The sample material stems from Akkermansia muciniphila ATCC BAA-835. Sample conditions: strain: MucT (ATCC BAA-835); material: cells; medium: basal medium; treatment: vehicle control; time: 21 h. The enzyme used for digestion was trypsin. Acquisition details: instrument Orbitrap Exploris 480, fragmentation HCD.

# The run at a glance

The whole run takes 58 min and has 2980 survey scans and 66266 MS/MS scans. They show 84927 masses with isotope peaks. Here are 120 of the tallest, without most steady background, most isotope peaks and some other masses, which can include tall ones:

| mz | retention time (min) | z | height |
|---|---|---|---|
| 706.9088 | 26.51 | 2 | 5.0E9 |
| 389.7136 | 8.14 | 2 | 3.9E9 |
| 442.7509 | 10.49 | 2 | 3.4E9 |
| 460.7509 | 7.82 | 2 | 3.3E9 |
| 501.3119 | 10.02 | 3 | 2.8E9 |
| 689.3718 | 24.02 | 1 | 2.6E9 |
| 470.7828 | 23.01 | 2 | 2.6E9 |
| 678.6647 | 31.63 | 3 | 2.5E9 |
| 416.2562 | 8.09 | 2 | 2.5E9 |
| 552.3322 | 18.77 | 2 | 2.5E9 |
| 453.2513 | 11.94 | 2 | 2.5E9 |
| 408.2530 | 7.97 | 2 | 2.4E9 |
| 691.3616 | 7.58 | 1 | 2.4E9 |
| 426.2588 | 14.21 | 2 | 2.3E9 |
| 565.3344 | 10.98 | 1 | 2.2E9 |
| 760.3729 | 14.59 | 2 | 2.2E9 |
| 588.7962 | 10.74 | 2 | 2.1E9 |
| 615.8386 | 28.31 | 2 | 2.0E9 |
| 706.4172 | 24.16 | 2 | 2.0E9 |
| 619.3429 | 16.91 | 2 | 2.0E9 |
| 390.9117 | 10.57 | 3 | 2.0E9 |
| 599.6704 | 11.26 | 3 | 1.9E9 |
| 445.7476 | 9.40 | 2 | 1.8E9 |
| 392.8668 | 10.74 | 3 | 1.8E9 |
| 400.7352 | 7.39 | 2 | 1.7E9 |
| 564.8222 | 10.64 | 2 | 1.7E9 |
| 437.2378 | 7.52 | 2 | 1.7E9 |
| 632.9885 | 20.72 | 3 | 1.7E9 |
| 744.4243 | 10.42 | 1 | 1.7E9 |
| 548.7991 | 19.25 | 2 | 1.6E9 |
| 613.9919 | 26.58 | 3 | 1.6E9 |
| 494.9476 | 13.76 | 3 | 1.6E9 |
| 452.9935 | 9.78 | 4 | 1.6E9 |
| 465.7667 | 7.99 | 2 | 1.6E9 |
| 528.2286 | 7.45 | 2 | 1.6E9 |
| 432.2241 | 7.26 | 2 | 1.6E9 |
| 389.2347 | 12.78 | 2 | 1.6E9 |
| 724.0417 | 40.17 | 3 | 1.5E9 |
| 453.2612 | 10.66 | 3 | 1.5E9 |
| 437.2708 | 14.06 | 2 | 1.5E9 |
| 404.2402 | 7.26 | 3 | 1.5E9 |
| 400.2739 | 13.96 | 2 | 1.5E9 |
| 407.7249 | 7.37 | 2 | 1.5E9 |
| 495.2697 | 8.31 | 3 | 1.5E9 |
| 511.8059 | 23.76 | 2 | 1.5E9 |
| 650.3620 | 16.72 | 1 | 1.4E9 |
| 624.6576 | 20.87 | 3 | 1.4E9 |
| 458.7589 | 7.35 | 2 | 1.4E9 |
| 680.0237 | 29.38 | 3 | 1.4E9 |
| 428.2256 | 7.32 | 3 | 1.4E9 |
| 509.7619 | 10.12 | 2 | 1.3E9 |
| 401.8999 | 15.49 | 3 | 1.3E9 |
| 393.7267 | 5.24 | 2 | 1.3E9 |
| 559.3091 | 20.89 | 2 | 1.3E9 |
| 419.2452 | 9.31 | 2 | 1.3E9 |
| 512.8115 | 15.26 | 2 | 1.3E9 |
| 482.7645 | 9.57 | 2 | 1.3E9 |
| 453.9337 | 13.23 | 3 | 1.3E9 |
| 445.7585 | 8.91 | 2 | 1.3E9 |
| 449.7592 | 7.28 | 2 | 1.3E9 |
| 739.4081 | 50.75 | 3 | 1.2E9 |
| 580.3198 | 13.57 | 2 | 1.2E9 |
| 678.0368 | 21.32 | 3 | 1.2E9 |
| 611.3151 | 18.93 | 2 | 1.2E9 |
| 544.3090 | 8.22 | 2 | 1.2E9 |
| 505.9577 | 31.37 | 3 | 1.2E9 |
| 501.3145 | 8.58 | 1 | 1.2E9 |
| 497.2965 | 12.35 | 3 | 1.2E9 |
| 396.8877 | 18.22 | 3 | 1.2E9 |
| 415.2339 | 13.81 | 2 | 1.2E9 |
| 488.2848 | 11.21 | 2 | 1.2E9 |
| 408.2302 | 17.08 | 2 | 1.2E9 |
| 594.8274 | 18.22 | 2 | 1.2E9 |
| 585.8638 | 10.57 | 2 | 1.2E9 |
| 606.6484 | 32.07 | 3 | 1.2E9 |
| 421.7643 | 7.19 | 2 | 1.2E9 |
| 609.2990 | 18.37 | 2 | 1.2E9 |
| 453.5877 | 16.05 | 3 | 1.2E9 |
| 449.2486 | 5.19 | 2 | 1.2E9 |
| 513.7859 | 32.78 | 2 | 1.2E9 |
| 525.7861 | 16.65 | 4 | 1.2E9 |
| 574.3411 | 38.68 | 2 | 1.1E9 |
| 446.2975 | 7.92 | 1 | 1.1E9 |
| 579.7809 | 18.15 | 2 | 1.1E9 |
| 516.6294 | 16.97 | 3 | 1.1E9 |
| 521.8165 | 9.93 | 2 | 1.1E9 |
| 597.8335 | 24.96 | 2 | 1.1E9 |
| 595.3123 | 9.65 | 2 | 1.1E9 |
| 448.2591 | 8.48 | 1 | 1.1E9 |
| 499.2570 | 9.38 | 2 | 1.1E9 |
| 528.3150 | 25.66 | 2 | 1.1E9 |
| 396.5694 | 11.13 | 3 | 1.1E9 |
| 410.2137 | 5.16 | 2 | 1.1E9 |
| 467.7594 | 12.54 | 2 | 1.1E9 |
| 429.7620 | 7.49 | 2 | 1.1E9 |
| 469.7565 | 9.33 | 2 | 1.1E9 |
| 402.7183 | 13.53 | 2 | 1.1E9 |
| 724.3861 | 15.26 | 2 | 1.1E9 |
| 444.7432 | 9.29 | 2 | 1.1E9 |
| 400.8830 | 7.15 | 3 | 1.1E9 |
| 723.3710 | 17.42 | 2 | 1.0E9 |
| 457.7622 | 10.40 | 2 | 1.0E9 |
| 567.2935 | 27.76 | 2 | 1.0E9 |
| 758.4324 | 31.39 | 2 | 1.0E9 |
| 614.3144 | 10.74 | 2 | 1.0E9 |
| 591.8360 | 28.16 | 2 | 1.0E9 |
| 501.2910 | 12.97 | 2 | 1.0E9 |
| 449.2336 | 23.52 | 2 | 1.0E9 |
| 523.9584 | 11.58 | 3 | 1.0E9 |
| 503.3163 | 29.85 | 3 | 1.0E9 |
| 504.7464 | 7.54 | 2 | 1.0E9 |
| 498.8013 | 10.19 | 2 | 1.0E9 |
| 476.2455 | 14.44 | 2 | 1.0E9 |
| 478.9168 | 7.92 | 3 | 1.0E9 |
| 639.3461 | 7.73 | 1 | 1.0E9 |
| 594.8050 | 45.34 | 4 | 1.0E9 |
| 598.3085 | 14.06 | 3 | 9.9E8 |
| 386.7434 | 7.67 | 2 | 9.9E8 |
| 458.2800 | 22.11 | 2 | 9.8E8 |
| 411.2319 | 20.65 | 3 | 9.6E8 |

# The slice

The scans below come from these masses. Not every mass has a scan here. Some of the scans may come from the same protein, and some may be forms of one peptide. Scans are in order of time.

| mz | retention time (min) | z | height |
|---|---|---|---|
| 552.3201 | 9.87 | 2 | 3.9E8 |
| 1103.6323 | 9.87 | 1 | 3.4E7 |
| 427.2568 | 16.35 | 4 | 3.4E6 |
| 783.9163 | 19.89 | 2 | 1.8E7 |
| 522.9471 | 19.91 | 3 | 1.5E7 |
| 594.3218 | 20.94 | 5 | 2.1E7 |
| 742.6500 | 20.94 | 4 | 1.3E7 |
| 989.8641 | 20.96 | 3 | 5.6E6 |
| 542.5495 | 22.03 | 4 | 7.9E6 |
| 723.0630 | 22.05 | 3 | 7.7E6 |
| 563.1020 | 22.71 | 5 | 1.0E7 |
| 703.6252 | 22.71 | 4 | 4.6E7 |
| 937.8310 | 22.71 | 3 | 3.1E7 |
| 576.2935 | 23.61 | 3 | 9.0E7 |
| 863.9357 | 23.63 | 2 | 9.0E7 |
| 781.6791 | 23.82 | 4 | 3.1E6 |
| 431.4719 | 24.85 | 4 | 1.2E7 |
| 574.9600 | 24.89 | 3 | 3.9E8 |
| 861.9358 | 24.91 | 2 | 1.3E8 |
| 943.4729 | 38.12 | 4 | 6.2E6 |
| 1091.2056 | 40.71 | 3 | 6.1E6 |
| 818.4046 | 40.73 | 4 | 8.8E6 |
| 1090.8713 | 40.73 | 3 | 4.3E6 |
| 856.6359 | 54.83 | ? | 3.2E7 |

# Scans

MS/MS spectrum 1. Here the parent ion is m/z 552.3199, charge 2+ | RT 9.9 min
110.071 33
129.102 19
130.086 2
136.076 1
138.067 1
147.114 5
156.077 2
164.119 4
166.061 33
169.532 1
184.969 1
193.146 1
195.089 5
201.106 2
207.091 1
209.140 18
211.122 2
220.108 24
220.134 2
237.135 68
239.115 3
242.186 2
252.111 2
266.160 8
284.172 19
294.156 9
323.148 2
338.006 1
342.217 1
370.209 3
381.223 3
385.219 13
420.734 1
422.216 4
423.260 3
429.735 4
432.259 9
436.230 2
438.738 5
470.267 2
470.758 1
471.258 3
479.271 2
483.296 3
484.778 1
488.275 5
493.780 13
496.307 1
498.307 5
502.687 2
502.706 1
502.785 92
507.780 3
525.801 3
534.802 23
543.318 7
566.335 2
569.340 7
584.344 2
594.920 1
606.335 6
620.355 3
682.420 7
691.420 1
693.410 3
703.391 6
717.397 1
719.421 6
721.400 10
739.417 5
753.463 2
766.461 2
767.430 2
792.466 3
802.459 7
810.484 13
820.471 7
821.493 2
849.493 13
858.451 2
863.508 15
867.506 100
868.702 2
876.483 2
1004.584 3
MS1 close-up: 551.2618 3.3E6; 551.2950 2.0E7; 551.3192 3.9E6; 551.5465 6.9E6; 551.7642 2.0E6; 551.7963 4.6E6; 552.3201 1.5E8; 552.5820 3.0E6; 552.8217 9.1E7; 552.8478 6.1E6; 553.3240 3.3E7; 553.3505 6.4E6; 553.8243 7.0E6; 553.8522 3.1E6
Best candidate: VHGGALALTHK (99%)
Ions assigned: 147.114 is y1, 284.172 is y2, 385.219 is y3, 498.307 is y4, 569.340 is y5, 682.420 is y6, 753.463 is y7, 810.484 is y8, 867.506 is y9, 502.785 is y10^2, 237.135 is b2, 294.156 is b3, 422.216 is b5, 606.335 is b7, 719.421 is b8, 820.471 is b9, 479.271 is b10^2, 129.102 is y1-H2O, 130.086 is y1-NH3, 792.466 is y8-H2O, 849.493 is y9-H2O, 493.780 is y10-H2O^2, 802.459 is b9-H2O, 470.267 is b10-H2O^2, 209.140 is a2, 266.160 is a3, 543.318 is parent-H2O^2, 195.089 is internal-HG, 239.115 is internal-TH, 252.111 is internal-HGG, 323.148 is internal-HGGA, 110.071 is immonium H

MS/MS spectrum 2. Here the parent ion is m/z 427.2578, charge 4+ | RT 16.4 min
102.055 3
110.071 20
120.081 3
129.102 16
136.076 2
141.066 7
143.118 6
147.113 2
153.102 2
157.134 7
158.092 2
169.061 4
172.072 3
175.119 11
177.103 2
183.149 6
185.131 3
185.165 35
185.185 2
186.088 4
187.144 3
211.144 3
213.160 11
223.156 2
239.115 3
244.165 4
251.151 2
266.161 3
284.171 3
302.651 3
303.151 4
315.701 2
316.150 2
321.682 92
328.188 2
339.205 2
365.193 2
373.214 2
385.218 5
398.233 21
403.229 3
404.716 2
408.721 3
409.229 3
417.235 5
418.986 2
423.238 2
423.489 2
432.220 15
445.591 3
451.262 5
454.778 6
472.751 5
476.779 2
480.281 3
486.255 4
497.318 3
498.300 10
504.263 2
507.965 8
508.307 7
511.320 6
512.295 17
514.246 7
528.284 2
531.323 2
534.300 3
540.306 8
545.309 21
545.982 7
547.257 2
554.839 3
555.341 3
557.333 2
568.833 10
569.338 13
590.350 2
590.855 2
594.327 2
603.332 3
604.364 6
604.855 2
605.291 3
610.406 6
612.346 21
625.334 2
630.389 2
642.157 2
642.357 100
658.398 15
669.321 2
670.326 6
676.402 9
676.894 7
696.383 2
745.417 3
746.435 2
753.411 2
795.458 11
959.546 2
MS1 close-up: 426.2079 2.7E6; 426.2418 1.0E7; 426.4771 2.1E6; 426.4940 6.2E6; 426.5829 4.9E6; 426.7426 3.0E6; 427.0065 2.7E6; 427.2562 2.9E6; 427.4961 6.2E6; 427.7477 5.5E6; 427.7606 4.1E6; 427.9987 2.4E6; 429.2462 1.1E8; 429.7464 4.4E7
Best candidate: GFLKRVHGGALALTHK isolated at M+1 (90%)
Ions assigned: 147.113 is y1, 284.171 is y2, 385.218 is y3, 498.300 is y4, 569.338 is y5, 476.779 is b9^2, 512.295 is b10^2, 568.833 is b11^2, 129.102 is y1-H2O, 266.161 is y2-H2O, 177.103 is a2, 110.071 is immonium H, 120.081 is immonium F

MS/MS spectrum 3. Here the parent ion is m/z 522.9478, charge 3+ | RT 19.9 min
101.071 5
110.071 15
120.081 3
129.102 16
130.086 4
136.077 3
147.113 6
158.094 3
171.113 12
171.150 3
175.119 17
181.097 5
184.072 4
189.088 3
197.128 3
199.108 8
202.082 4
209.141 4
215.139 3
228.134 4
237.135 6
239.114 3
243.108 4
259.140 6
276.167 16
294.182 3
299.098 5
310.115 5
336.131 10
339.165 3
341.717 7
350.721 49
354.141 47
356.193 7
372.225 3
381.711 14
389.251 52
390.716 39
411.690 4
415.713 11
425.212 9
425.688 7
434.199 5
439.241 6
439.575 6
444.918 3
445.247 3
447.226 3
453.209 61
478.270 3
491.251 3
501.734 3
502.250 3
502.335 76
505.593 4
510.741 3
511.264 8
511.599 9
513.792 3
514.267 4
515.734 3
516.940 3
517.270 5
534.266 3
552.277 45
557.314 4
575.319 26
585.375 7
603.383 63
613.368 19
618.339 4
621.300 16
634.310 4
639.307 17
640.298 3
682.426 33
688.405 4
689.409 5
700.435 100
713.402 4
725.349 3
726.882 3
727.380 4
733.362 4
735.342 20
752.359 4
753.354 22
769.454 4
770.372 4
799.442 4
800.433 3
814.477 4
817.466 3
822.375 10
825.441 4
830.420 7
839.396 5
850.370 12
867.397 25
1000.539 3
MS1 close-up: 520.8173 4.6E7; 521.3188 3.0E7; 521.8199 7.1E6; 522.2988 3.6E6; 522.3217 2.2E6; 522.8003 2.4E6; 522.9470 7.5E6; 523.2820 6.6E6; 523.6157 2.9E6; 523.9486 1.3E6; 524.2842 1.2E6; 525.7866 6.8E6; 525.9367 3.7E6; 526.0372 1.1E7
Best candidate: DTHVVSNNPTLLTR (99%)
Ions assigned: 175.119 is y1, 276.167 is y2, 389.251 is y3, 502.335 is y4, 603.383 is y5, 700.435 is y6, 350.721 is y6^2, 814.477 is y7, 354.141 is b3, 453.209 is b4, 552.277 is b5, 639.307 is b6, 753.354 is b7, 867.397 is b8, 434.199 is b8^2, 158.094 is y1-NH3, 259.140 is y2-NH3, 372.225 is y3-NH3, 585.375 is y5-H2O, 682.426 is y6-H2O, 341.717 is y6-H2O^2, 336.131 is b3-H2O, 534.266 is b5-H2O, 621.300 is b6-H2O, 735.342 is b7-H2O, 850.370 is b8-NH3, 425.688 is b8-NH3^2, 189.088 is a2, 425.212 is a4, 839.396 is a8, 516.940 is parent-H2O^3, 517.270 is parent-NH3^3, 171.113 is internal-PT-CO, 181.097 is internal-PT-H2O, 184.072 is internal-SN-H2O, 197.128 is internal-TL-H2O, 199.108 is internal-PT, 202.082 is internal-SN, 209.141 is internal-HV-CO, 215.139 is internal-TL, 237.135 is internal-HV, 239.114 is internal-TH, 110.071 is immonium H

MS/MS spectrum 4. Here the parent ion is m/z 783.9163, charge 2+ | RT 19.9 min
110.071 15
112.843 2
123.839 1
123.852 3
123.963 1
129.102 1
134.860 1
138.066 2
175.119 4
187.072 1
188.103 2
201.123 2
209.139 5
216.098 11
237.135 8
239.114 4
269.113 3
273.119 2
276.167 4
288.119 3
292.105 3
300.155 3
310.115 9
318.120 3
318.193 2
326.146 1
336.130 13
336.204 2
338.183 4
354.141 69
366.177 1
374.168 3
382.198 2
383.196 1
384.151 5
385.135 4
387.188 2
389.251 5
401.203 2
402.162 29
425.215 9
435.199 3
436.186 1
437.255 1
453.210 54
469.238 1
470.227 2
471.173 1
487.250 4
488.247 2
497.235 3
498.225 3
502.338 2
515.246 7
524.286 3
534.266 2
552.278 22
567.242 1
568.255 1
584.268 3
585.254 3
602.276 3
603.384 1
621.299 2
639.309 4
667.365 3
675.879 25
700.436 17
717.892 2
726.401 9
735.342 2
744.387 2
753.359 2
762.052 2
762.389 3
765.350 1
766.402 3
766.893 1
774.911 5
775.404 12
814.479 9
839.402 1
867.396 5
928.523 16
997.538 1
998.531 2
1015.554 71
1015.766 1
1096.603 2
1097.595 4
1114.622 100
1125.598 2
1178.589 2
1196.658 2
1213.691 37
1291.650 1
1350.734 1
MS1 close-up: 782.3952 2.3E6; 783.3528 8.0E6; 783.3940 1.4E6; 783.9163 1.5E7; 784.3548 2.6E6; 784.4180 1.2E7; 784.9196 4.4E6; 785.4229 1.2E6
Same neutral mass as scan 3, in a different charge state and at about the same time. Shared peaks include scan 3's b8, y1, y2, y3, y4, y5, y6 and y7.
Best candidate: DTHVVSNNPTLLTR (99%)
Ions assigned: 175.119 is y1, 276.167 is y2, 389.251 is y3, 502.338 is y4, 603.384 is y5, 700.436 is y6, 814.479 is y7, 928.523 is y8, 1015.554 is y9, 1114.622 is y10, 1213.691 is y11, 675.879 is y12^2, 726.401 is y13^2, 354.141 is b3, 453.210 is b4, 552.278 is b5, 639.309 is b6, 753.359 is b7, 867.396 is b8, 1178.589 is b11, 997.538 is y9-H2O, 998.531 is y9-NH3, 1096.603 is y10-H2O, 1097.595 is y10-NH3, 1196.658 is y11-NH3, 667.365 is y12-NH3^2, 717.892 is y13-NH3^2, 336.130 is b3-H2O, 435.199 is b4-H2O, 534.266 is b5-H2O, 621.299 is b6-H2O, 735.342 is b7-H2O, 326.146 is a3, 425.215 is a4, 524.286 is a5, 839.402 is a8, 774.911 is parent-H2O^2, 775.404 is parent-NH3^2, 209.139 is internal-HV-CO, 237.135 is internal-HV, 239.114 is internal-TH, 336.204 is internal-HVV, 338.183 is internal-THV, 437.255 is internal-THVV, 110.071 is immonium H

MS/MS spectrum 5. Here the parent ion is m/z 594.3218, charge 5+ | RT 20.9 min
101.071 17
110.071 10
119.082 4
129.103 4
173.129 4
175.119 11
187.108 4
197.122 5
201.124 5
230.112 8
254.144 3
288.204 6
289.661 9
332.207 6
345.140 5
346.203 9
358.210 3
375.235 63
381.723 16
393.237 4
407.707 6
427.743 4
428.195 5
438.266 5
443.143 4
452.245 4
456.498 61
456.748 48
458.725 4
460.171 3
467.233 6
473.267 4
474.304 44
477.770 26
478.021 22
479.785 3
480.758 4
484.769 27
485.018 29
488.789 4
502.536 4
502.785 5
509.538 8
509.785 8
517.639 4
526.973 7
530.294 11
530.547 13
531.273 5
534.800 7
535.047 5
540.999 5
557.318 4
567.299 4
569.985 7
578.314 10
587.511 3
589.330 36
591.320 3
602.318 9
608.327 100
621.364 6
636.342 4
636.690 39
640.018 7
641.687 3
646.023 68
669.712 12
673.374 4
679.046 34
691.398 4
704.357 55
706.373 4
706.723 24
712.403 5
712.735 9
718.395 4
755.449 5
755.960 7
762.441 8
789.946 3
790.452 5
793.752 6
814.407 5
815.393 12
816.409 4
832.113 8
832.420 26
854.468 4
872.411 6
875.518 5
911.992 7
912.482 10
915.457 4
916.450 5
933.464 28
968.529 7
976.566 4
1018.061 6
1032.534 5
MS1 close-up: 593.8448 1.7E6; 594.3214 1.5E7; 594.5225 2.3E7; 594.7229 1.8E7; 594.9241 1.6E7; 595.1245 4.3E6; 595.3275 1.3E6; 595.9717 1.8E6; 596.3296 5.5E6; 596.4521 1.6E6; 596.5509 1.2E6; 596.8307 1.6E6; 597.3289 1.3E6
Best candidate: RVHGGALALTHKSLHEDIVTQDDVSIR (99%)
Ions assigned: 175.119 is y1, 288.204 is y2, 375.235 is y3, 474.304 is y4, 589.330 is y5, 704.357 is y6, 832.420 is y7, 933.464 is y8, 467.233 is y8^2, 1032.534 is y9, 393.237 is b3, 197.122 is b3^2, 254.144 is b5^2, 578.314 is b6, 289.661 is b6^2, 691.398 is b7, 346.203 is b7^2, 762.441 is b8, 381.723 is b8^2, 875.518 is b9, 438.266 is b9^2, 976.566 is b10, 488.789 is b10^2, 557.318 is b11^2, 621.364 is b12^2, 789.946 is b15^2, 526.973 is b15^3, 854.468 is b16^2, 569.985 is b16^3, 911.992 is b17^2, 608.327 is b17^3, 968.529 is b18^2, 646.023 is b18^3, 1018.061 is b19^2, 679.046 is b19^3, 712.735 is b20^3, 793.752 is b22^3, 832.113 is b23^3, 358.210 is y3-NH3, 814.407 is y7-H2O, 815.393 is y7-NH3, 407.707 is y7-H2O^2, 915.457 is y8-H2O, 916.450 is y8-NH3, 458.725 is y8-NH3^2, 479.785 is b10-H2O^2, 173.129 is internal-SL-CO, 187.108 is internal-VS, 201.124 is internal-SL, 230.112 is internal-TQ, 345.140 is internal-TQD, 460.171 is internal-TQDD, 101.071 is immonium Q, 110.071 is immonium H, 790.452 is b15^2 isotope

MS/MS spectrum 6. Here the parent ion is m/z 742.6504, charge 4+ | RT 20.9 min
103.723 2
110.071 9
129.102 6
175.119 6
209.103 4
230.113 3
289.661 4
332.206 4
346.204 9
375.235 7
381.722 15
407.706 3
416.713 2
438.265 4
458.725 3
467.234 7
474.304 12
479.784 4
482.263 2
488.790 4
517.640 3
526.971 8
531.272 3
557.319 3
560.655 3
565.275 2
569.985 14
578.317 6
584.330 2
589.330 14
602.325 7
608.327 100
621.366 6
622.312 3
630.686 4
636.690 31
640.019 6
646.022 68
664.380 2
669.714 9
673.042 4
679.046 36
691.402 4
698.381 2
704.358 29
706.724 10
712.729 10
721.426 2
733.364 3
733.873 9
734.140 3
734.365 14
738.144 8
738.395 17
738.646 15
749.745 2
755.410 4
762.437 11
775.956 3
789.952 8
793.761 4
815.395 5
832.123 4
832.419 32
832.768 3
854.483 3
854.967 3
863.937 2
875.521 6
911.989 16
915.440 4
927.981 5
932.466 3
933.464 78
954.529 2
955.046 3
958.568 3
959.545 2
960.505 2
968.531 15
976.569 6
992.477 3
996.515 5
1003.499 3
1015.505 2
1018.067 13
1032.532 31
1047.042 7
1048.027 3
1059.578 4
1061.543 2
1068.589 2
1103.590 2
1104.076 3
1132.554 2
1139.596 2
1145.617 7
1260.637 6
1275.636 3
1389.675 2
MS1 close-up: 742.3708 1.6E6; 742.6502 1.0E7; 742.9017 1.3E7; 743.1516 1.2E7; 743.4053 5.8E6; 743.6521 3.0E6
Same neutral mass as scan 5, in a different charge state and at about the same time. Shared peaks include that scan's y3, y4, y5, y6, y7, y8, y8^2 and y9.
Best candidate: RVHGGALALTHKSLHEDIVTQDDVSIR (99%)
Ions assigned: 175.119 is y1, 375.235 is y3, 474.304 is y4, 589.330 is y5, 704.358 is y6, 832.419 is y7, 416.713 is y7^2, 933.464 is y8, 467.234 is y8^2, 1032.532 is y9, 1145.617 is y10, 1260.637 is y11, 1389.675 is y12, 863.937 is y15^2, 927.981 is y16^2, 996.515 is y17^2, 1047.042 is y18^2, 578.317 is b6, 289.661 is b6^2, 691.402 is b7, 346.204 is b7^2, 762.437 is b8, 381.722 is b8^2, 875.521 is b9, 438.265 is b9^2, 976.569 is b10, 488.790 is b10^2, 557.319 is b11^2, 621.366 is b12^2, 721.426 is b14^2, 789.952 is b15^2, 526.971 is b15^3, 569.985 is b16^3, 911.989 is b17^2, 608.327 is b17^3, 968.531 is b18^2, 646.022 is b18^3, 1018.067 is b19^2, 679.046 is b19^3, 1068.589 is b20^2, 712.729 is b20^3, 755.410 is b21^3, 793.761 is b22^3, 815.395 is y7-NH3, 407.706 is y7-H2O^2, 458.725 is y8-NH3^2, 1015.505 is y9-NH3, 622.312 is y11-NH3^2, 958.568 is b10-H2O, 959.545 is b10-NH3, 479.784 is b10-H2O^2, 1059.578 is b20-H2O^2, 738.144 is parent-H2O^4, 738.395 is parent-NH3^4, 230.113 is internal-TQ, 110.071 is immonium H, 738.646 is parent-NH3^4 isotope

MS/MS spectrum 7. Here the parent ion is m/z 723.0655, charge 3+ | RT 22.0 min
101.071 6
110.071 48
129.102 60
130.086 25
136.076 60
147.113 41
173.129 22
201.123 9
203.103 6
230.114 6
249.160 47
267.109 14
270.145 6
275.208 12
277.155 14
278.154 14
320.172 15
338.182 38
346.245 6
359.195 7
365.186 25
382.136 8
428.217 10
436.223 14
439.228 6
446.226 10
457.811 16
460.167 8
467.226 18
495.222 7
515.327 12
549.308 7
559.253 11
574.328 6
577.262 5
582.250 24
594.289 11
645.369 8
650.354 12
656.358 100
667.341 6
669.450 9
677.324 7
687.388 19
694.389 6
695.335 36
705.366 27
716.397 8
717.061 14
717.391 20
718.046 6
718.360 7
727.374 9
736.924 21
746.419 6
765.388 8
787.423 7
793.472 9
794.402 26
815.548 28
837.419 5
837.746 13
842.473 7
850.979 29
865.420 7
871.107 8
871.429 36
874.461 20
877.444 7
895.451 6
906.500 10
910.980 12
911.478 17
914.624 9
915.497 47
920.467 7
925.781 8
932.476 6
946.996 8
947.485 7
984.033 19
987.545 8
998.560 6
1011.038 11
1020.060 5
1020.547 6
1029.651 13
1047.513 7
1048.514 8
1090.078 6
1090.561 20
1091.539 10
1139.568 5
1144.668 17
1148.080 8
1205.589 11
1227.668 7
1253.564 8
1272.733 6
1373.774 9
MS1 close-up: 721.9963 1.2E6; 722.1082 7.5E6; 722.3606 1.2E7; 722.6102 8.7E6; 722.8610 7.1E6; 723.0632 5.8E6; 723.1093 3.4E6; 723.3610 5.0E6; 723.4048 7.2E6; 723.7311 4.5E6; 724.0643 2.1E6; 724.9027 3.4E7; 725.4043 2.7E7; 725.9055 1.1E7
Best candidate: SLHEDIVTQDDVSIRIAKK (99%)
Ions assigned: 147.113 is y1, 275.208 is y2, 346.245 is y3, 815.548 is y7, 914.624 is y8, 457.811 is y8^2, 1029.651 is y9, 515.327 is y9^2, 1144.668 is y10, 1272.733 is y11, 1373.774 is y12, 687.388 is y12^2, 736.924 is y13^2, 793.472 is y14^2, 850.979 is y15^2, 915.497 is y16^2, 984.033 is y17^2, 656.358 is y17^3, 201.123 is b2, 338.182 is b3, 467.226 is b4, 582.250 is b5, 695.335 is b6, 794.402 is b7, 895.451 is b8, 1253.564 is b11, 911.478 is b16^2, 946.996 is b17^2, 1011.038 is b18^2, 129.102 is y1-H2O, 130.086 is y1-NH3, 842.473 is y15-NH3^2, 906.500 is y16-H2O^2, 320.172 is b3-H2O, 677.324 is b6-H2O, 877.444 is b8-H2O, 439.228 is b8-H2O^2, 173.129 is a2, 667.341 is a6, 717.061 is parent-H2O^3, 717.391 is parent-NH3^3, 230.114 is internal-TQ, 267.109 is internal-HE, 382.136 is internal-HED, 460.167 is internal-TQDD, 495.222 is internal-LHED, 101.071 is immonium Q, 110.071 is immonium H
Further peaks fit a co-eluting peptide: LYTTDNPNVLRMEYKDDATAGNGAKK, 4+, precursor 722.11. Ions: 277.155 is b2, 574.328 is y6, 645.369 is y7, 746.419 is y8, 932.476 is y10, 1047.513 is y11

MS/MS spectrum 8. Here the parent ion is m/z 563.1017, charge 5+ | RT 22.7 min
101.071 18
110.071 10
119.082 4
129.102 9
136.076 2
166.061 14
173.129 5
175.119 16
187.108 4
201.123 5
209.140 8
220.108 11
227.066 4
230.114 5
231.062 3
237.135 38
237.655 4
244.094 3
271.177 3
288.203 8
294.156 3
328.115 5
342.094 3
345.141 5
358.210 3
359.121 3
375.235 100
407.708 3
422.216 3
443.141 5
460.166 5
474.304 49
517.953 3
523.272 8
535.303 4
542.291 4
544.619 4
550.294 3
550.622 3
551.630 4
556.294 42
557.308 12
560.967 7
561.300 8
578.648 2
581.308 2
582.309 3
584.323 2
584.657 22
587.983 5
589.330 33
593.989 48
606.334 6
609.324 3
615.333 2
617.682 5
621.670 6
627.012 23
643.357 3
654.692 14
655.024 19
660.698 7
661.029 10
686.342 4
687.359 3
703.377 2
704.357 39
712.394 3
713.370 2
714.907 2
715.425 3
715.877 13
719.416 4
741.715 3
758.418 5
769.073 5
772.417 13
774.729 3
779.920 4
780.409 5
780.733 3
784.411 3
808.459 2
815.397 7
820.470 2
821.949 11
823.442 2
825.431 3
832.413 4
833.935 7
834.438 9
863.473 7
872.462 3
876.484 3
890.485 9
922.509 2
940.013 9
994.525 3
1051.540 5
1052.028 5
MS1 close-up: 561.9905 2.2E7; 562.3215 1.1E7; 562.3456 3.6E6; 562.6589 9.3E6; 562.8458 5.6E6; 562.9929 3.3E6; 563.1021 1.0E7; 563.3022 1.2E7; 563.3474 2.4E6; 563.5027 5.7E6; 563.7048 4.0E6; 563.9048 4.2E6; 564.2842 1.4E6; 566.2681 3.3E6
Relative to scan 6, the neutral mass is about 156.10 Da lighter. Shared peaks include that scan's y1, y3, y4, y5, y6 and y7. Shifted by that mass: scan 6's b6 to 422.216 (b5 here), b7 to 535.303 (b6 here), b8 to 606.334 (b7 here), b9 to 719.416 (b8 here), b10 to 820.470 (b9 here).
Best candidate: VHGGALALTHKSLHEDIVTQDDVSIR (99%)
Ions assigned: 175.119 is y1, 288.203 is y2, 375.235 is y3, 474.304 is y4, 237.655 is y4^2, 589.330 is y5, 704.357 is y6, 832.413 is y7, 237.135 is b2, 294.156 is b3, 422.216 is b5, 535.303 is b6, 606.334 is b7, 719.416 is b8, 820.470 is b9, 517.953 is b15^3, 833.935 is b16^2, 556.294 is b16^3, 890.485 is b17^2, 593.989 is b17^3, 940.013 is b18^2, 627.012 is b18^3, 660.698 is b19^3, 703.377 is b20^3, 741.715 is b21^3, 271.177 is y2-NH3, 358.210 is y3-NH3, 686.342 is y6-H2O, 815.397 is y7-NH3, 407.708 is y7-H2O^2, 825.431 is b16-NH3^2, 209.140 is a2, 173.129 is internal-SL-CO, 187.108 is internal-VS, 201.123 is internal-SL, 230.114 is internal-TQ, 231.062 is internal-DD, 244.094 is internal-QD, 345.141 is internal-TQD, 359.121 is internal-QDD, 460.166 is internal-TQDD, 101.071 is immonium Q, 110.071 is immonium H, 661.029 is b19^3 isotope, 834.438 is b16^2 isotope

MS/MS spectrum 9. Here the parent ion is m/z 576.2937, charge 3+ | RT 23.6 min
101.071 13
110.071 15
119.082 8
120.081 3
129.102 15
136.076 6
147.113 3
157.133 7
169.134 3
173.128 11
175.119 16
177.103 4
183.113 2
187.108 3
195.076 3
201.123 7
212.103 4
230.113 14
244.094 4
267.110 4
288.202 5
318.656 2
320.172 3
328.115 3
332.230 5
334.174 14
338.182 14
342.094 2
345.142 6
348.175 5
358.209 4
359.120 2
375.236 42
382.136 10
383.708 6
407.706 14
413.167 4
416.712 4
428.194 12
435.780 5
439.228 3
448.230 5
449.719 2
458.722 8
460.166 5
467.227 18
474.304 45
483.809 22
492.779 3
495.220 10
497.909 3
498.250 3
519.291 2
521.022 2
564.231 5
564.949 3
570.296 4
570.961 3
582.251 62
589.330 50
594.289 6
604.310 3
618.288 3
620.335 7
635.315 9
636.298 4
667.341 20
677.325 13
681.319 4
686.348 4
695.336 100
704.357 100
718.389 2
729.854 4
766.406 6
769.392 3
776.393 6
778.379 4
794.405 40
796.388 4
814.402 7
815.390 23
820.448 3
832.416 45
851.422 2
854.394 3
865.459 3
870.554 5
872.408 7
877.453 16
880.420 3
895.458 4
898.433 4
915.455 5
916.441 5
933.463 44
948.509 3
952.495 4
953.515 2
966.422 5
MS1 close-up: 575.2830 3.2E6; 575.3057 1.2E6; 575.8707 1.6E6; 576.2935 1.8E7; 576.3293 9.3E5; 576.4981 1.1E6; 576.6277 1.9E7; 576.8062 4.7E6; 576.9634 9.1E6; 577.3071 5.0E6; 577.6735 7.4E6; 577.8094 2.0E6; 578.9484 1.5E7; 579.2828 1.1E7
Relative to scan 7, this peptide measures about 440.32 Da lighter. Recurring here: that scan's b2, b3, b4, b5, b6, b7 and b8. Shifted by that mass: that scan's y7 to 375.236 (y3 here), y8 to 474.304 (y4 here), y9 to 589.330 (y5 here), y10 to 704.357 (y6 here), y11 to 832.416 (y7 here).
Best candidate: SLHEDIVTQDDVSIR (99%)
Ions assigned: 175.119 is y1, 288.202 is y2, 375.236 is y3, 474.304 is y4, 589.330 is y5, 704.357 is y6, 832.416 is y7, 416.712 is y7^2, 933.463 is y8, 201.123 is b2, 338.182 is b3, 467.227 is b4, 582.251 is b5, 695.336 is b6, 348.175 is b6^2, 794.405 is b7, 895.458 is b8, 448.230 is b8^2, 358.209 is y3-NH3, 686.348 is y6-H2O, 814.402 is y7-H2O, 815.390 is y7-NH3, 407.706 is y7-H2O^2, 915.455 is y8-H2O, 916.441 is y8-NH3, 458.722 is y8-NH3^2, 183.113 is b2-H2O, 320.172 is b3-H2O, 677.325 is b6-H2O, 776.393 is b7-H2O, 439.228 is b8-H2O^2, 173.128 is a2, 667.341 is a6, 766.406 is a7, 187.108 is internal-VS, 212.103 is internal-TQ-H2O, 230.113 is internal-TQ, 244.094 is internal-QD, 267.110 is internal-HE, 345.142 is internal-TQD, 359.120 is internal-QDD, 382.136 is internal-HED, 460.166 is internal-TQDD, 495.220 is internal-LHED, 101.071 is immonium Q, 110.071 is immonium H
Further peaks fit a co-eluting peptide: GFAGSITSGSIR, 2+, precursor 576.81. Ions: 519.291 is y5, 620.335 is y6, 820.448 is y8, 948.509 is y10

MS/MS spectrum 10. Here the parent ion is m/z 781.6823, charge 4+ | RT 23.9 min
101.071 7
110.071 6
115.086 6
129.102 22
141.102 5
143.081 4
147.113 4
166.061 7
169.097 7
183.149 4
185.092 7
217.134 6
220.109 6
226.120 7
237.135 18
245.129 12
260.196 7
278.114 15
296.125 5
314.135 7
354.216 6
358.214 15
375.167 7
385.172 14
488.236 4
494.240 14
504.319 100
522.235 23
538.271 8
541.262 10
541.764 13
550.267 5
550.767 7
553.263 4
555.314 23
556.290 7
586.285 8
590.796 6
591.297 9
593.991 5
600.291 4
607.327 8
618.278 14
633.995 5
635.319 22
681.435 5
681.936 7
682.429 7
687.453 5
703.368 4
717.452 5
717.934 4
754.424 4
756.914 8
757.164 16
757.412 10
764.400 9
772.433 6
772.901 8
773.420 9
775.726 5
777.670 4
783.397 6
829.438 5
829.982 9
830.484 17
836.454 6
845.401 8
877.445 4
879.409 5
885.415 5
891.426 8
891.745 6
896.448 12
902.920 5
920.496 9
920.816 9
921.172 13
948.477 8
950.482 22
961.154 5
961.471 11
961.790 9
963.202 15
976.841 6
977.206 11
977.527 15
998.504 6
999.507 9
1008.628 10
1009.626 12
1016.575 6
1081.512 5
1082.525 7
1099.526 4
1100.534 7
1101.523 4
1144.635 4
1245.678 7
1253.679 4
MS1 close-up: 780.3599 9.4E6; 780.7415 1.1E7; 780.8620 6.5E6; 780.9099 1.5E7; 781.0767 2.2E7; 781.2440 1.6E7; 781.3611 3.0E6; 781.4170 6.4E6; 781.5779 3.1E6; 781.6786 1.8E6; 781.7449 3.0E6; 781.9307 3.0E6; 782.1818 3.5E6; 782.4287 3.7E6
Compared with scan 8, the neutral mass is about 312.23 Da heavier. Recurring here: that scan's b2, b16^3 and b17^3. Moved by the same mass: scan 8's y3 to 687.453 (y6 here), y6 to 1016.575 (y9 here), y7 to 1144.635 (y10 here).
Best candidate: VHGGALALTHKSLHEDIVTQDDVSIRIAK (90%)
Ions assigned: 147.113 is y1, 687.453 is y6, 1016.575 is y9, 1144.635 is y10, 1245.678 is y11, 963.202 is y27^3, 756.914 is y28^4, 237.135 is b2, 556.290 is b16^3, 593.991 is b17^3, 129.102 is y1-H2O, 101.071 is immonium Q, 110.071 is immonium H, 757.164 is y28^4 isotope, 757.412 is y28^4 2nd isotope

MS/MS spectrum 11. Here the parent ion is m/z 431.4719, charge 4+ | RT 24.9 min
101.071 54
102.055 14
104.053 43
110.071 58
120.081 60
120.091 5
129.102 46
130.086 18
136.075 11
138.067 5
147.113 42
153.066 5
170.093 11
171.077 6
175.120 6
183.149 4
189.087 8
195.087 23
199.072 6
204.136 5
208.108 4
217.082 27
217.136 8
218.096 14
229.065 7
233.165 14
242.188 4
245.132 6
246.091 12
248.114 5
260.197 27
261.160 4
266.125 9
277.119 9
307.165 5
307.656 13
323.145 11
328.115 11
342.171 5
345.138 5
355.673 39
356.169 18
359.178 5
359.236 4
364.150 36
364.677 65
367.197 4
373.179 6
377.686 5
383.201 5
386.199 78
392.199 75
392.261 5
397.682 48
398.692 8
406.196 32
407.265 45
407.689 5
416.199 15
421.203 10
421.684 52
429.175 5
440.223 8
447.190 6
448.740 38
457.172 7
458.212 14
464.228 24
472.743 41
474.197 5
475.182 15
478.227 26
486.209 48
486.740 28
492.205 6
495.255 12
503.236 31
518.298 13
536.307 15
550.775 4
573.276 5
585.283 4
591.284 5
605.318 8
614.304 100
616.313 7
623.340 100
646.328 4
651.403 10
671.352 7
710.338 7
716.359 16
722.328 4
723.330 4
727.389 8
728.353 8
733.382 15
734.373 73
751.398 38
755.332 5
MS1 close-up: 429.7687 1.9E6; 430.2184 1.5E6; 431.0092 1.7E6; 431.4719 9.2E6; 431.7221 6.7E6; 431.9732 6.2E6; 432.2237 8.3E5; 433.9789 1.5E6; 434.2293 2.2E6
Best candidate: HGAGYKNMLQSEFIK (99%)
Ions assigned: 147.113 is y1, 260.197 is y2, 407.265 is y3, 204.136 is y3^2, 536.307 is y4, 623.340 is y5, 751.398 is y6, 195.087 is b2, 266.125 is b3, 323.145 is b4, 486.209 is b5, 614.304 is b6, 307.656 is b6^2, 728.353 is b7, 364.677 is b7^2, 486.740 is b9^2, 129.102 is y1-H2O, 130.086 is y1-NH3, 242.188 is y2-H2O, 518.298 is y4-H2O, 733.382 is y6-H2O, 734.373 is y6-NH3, 367.197 is y6-H2O^2, 248.114 is b3-H2O, 710.338 is b7-H2O, 355.673 is b7-H2O^2, 421.684 is b8-NH3^2, 478.227 is b9-NH3^2, 585.283 is b11-H2O^2, 723.330 is b13-H2O^2, 458.212 is a5, 189.087 is internal-SE-CO, 199.072 is internal-SE-H2O, 217.082 is internal-SE, 217.136 is internal-ML-CO, 218.096 is internal-NM-CO, 233.165 is internal-FI-CO, 245.132 is internal-ML, 246.091 is internal-NM, 261.160 is internal-FI, 277.119 is internal-EF, 345.138 is internal-QSE, 364.150 is internal-SEF, 492.205 is internal-QSEF, 101.071 is immonium Q, 102.055 is immonium E, 104.053 is immonium M, 110.071 is immonium H, 120.081 is immonium F, 136.075 is immonium Y

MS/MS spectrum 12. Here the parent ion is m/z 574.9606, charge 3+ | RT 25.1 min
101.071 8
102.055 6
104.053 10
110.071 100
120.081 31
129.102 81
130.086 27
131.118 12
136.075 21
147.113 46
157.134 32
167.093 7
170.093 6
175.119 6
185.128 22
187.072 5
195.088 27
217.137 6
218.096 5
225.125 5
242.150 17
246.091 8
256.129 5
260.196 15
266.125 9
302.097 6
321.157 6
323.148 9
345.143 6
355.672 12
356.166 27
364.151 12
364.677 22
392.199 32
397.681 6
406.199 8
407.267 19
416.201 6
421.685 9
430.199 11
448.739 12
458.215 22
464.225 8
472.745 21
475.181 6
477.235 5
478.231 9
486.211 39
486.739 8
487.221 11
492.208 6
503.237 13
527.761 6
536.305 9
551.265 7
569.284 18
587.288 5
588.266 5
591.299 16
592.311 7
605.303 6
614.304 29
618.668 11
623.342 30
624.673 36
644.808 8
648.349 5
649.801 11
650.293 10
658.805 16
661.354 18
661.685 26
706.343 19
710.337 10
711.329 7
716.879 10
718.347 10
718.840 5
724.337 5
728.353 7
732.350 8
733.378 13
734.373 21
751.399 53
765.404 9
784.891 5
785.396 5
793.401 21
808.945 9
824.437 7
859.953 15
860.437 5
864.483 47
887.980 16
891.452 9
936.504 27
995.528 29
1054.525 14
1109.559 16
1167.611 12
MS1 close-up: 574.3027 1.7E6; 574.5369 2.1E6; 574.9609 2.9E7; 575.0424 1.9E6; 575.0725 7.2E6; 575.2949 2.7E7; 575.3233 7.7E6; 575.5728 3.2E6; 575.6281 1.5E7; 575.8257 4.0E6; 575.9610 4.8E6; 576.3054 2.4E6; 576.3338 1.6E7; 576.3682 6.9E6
The same neutral mass as scan 11, in a different charge state and at about the same time. Shared peaks include scan 11's b7^2, b9^2, y1, y2, y3, y4, y5 and y6.
Best candidate: HGAGYKNMLQSEFIK (99%)
Ions assigned: 147.113 is y1, 260.196 is y2, 407.267 is y3, 536.305 is y4, 623.342 is y5, 751.399 is y6, 864.483 is y7, 995.528 is y8, 1109.559 is y9, 793.401 is y14^2, 195.088 is b2, 266.125 is b3, 323.148 is b4, 486.211 is b5, 614.304 is b6, 728.353 is b7, 364.677 is b7^2, 430.199 is b8^2, 486.739 is b9^2, 658.805 is b12^2, 732.350 is b13^2, 129.102 is y1-H2O, 130.086 is y1-NH3, 733.378 is y6-H2O, 734.373 is y6-NH3, 784.891 is y14-NH3^2, 710.337 is b7-H2O, 711.329 is b7-NH3, 355.672 is b7-H2O^2, 356.166 is b7-NH3^2, 421.685 is b8-NH3^2, 478.231 is b9-NH3^2, 649.801 is b12-H2O^2, 650.293 is b12-NH3^2, 167.093 is a2, 458.215 is a5, 569.284 is parent-NH3^3, 218.096 is internal-NM-CO, 242.150 is internal-LQ, 246.091 is internal-NM, 345.143 is internal-QSE, 364.151 is internal-SEF, 477.235 is internal-SEFI, 492.208 is internal-QSEF, 101.071 is immonium Q, 102.055 is immonium E, 104.053 is immonium M, 110.071 is immonium H, 120.081 is immonium F, 136.075 is immonium Y, 785.396 is y14-NH3^2 isotope

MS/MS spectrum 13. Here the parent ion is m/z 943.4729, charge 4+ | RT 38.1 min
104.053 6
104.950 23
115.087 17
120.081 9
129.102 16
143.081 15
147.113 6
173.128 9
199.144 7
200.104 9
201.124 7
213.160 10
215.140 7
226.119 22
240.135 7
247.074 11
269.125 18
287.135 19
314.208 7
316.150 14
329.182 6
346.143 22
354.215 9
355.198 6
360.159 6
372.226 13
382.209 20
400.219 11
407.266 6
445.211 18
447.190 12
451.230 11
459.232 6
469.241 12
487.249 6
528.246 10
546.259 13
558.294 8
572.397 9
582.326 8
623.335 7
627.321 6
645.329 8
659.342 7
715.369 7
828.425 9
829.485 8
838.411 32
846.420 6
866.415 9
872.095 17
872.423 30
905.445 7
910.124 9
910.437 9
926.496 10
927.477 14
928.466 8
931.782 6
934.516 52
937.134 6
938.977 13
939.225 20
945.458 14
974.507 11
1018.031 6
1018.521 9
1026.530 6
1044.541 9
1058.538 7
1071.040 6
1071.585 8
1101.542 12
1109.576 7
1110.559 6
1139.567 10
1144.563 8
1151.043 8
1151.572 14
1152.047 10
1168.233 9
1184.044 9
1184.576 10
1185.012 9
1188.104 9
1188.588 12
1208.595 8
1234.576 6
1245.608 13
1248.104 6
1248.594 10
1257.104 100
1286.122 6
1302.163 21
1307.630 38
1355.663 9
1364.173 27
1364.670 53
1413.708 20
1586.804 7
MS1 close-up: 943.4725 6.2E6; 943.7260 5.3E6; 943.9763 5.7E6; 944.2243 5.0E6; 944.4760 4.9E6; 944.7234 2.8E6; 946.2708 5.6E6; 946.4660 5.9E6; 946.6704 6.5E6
Against scan 12, the neutral mass is about 2048.00 Da heavier. The peaks in common include that scan's y1, y3, y5 and y9.
Best candidate: AAGSLSIDMVVLTPDCYSPKHGAGYKNMLQSEFIK (99%)
Ions assigned: 147.113 is y1, 407.266 is y3, 623.335 is y5, 1109.576 is y9, 974.507 is y17^2, 1018.031 is y18^2, 1151.043 is y20^2, 1208.595 is y21^2, 1257.104 is y22^2, 838.411 is y22^3, 1307.630 is y23^2, 872.095 is y23^3, 1364.173 is y24^2, 1413.708 is y25^2, 143.081 is b2, 200.104 is b3, 287.135 is b4, 400.219 is b5, 487.249 is b6, 715.369 is b8, 945.458 is b10, 1044.541 is b11, 129.102 is y1-H2O, 1248.104 is y22-H2O^2, 1248.594 is y22-NH3^2, 1355.663 is y24-NH3^2, 269.125 is b4-H2O, 382.209 is b5-H2O, 469.241 is b6-H2O, 582.326 is b7-H2O, 927.477 is b10-H2O, 1026.530 is b11-H2O, 115.087 is a2, 372.226 is a5, 938.977 is parent-H2O^4, 939.225 is parent-NH3^4, 173.128 is internal-SL-CO, 199.144 is internal-VV, 201.124 is internal-SL, 213.160 is internal-VL, 215.140 is internal-LT, 247.074 is internal-DM, 314.208 is internal-LSI, 316.150 is internal-SID, 329.182 is internal-LQS, 346.143 is internal-DMV, 360.159 is internal-IDM, 445.211 is internal-DMVV, 447.190 is internal-SIDM, 104.053 is immonium M, 120.081 is immonium F, 872.423 is y23^3 isotope, 1364.670 is y24^2 isotope

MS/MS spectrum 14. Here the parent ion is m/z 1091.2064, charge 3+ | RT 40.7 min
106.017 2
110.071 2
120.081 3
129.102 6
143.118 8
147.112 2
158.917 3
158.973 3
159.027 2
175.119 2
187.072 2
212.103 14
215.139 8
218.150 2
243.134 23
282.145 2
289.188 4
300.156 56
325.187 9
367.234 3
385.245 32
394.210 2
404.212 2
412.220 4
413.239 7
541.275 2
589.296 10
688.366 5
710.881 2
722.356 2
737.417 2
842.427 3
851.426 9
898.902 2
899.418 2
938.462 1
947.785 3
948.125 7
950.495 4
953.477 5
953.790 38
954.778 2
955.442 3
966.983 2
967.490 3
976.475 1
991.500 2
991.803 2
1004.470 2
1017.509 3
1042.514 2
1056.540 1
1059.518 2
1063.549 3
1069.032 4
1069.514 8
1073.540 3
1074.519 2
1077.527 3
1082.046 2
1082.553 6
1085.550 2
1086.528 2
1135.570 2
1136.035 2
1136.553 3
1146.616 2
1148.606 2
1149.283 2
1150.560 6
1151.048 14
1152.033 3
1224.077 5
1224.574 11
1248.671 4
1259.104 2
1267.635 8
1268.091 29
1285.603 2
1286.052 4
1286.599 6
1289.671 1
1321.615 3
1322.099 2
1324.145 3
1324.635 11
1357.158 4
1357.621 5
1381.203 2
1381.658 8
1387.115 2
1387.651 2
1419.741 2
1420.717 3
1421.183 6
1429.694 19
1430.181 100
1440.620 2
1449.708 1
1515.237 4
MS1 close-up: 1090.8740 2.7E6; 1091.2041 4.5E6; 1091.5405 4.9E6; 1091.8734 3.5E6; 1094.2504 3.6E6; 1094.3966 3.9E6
Best candidate: no peptide assigned

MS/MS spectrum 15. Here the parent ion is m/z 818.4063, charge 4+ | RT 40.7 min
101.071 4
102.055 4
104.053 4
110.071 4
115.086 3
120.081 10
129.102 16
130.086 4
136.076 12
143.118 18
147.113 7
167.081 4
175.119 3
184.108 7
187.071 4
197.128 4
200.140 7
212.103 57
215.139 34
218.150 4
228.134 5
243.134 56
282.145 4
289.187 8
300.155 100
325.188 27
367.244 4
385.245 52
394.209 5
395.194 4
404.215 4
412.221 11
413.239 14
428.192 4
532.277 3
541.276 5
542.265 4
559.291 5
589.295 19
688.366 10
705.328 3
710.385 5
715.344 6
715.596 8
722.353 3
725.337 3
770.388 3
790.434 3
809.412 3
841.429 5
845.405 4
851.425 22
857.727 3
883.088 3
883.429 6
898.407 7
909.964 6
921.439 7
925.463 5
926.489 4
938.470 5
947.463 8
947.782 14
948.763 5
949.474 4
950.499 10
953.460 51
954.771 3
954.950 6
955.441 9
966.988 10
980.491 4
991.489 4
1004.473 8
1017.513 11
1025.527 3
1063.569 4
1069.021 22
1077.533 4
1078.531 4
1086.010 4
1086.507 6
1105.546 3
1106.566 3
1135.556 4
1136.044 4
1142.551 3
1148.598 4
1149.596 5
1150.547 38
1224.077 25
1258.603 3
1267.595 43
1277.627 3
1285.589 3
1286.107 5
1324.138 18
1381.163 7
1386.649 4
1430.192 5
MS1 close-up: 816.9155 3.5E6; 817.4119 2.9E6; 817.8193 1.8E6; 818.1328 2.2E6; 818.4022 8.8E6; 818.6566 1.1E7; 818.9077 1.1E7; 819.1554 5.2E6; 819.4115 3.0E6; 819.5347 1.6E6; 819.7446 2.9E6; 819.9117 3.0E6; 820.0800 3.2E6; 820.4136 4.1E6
Best candidate: LEGIPNLSFYCTGGHFDREALVYVGQDAAK (99%)
Ions assigned: 147.113 is y1, 218.150 is y2, 289.187 is y3, 404.215 is y4, 532.277 is y5, 589.295 is y6, 688.366 is y7, 851.425 is y8, 950.499 is y9, 1063.569 is y10, 710.385 is y13^2, 841.429 is y15^2, 909.964 is y16^2, 938.470 is y17^2, 966.988 is y18^2, 1017.513 is y19^2, 1069.021 is y20^2, 1150.547 is y21^2, 1224.077 is y22^2, 1267.595 is y23^2, 845.405 is y23^3, 1324.138 is y24^2, 883.088 is y24^3, 1381.163 is y25^2, 953.460 is y26^3, 243.134 is b2, 300.155 is b3, 413.239 is b4, 1004.473 is b18^2, 129.102 is y1-H2O, 130.086 is y1-NH3, 200.140 is y2-H2O, 559.291 is y11-NH3^2, 1258.603 is y23-H2O^2, 282.145 is b3-H2O, 215.139 is a2, 385.245 is a4, 184.108 is internal-PN-CO, 187.071 is internal-EG, 212.103 is internal-PN, 228.134 is internal-NL, 325.188 is internal-IPN, 412.221 is internal-PNLS, 722.353 is internal-PNLSFY, 101.071 is immonium Q, 102.055 is immonium E, 110.071 is immonium H, 120.081 is immonium F, 136.076 is immonium Y, 883.429 is y24^3 isotope

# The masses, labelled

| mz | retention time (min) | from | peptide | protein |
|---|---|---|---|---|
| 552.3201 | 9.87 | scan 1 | VHGGALALTHK | Transcriptional regulator, DeoR family (B2UNT6) |
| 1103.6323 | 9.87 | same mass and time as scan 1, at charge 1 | VHGGALALTHK | Transcriptional regulator, DeoR family (B2UNT6) |
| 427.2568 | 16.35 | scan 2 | GFLKRVHGGALALTHK isolated at M+1 | Transcriptional regulator, DeoR family (B2UNT6) |
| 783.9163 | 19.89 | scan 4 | DTHVVSNNPTLLTR | Transcriptional regulator, DeoR family (B2UNT6) |
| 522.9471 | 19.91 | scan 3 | DTHVVSNNPTLLTR | Transcriptional regulator, DeoR family (B2UNT6) |
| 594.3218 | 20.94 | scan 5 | RVHGGALALTHKSLHEDIVTQDDVSIR | Transcriptional regulator, DeoR family (B2UNT6) |
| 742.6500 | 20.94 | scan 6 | RVHGGALALTHKSLHEDIVTQDDVSIR | Transcriptional regulator, DeoR family (B2UNT6) |
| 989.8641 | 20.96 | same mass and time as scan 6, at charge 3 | RVHGGALALTHKSLHEDIVTQDDVSIR | Transcriptional regulator, DeoR family (B2UNT6) |
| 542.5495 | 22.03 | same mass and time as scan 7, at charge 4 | SLHEDIVTQDDVSIRIAKK | Transcriptional regulator, DeoR family (B2UNT6) |
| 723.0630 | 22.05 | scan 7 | SLHEDIVTQDDVSIRIAKK | Transcriptional regulator, DeoR family (B2UNT6) |
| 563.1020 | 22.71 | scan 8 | VHGGALALTHKSLHEDIVTQDDVSIR | Transcriptional regulator, DeoR family (B2UNT6) |
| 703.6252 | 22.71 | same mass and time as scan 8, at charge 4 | VHGGALALTHKSLHEDIVTQDDVSIR | Transcriptional regulator, DeoR family (B2UNT6) |
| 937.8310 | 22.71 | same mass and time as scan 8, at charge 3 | VHGGALALTHKSLHEDIVTQDDVSIR | Transcriptional regulator, DeoR family (B2UNT6) |
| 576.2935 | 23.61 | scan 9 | SLHEDIVTQDDVSIR | Transcriptional regulator, DeoR family (B2UNT6) |
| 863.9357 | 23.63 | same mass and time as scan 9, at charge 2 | SLHEDIVTQDDVSIR | Transcriptional regulator, DeoR family (B2UNT6) |
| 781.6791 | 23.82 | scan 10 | VHGGALALTHKSLHEDIVTQDDVSIRIAK | Transcriptional regulator, DeoR family (B2UNT6) |
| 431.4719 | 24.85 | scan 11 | HGAGYKNMLQSEFIK | Transcriptional regulator, DeoR family (B2UNT6) |
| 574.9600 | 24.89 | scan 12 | HGAGYKNMLQSEFIK | Transcriptional regulator, DeoR family (B2UNT6) |
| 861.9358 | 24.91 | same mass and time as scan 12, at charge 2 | HGAGYKNMLQSEFIK | Transcriptional regulator, DeoR family (B2UNT6) |
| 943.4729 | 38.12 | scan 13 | AAGSLSIDMVVLTPDCYSPKHGAGYKNMLQSEFIK | Transcriptional regulator, DeoR family (B2UNT6) |
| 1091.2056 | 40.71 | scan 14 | unknown | - |
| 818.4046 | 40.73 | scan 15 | LEGIPNLSFYCTGGHFDREALVYVGQDAAK | Transcriptional regulator, DeoR family (B2UNT6) |
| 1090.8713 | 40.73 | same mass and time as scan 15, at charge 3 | LEGIPNLSFYCTGGHFDREALVYVGQDAAK | Transcriptional regulator, DeoR family (B2UNT6) |
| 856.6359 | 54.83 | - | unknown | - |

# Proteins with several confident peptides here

- Scans 1, 2, 3, 4, 5, 6, 7, 8, 9, 10, 11, 12, 13 and 15: 11 peptides of Transcriptional regulator, DeoR family (Amuc_0468, B2UNT6). These scans cover residues 48-82 and 112-190 of its 249 residues.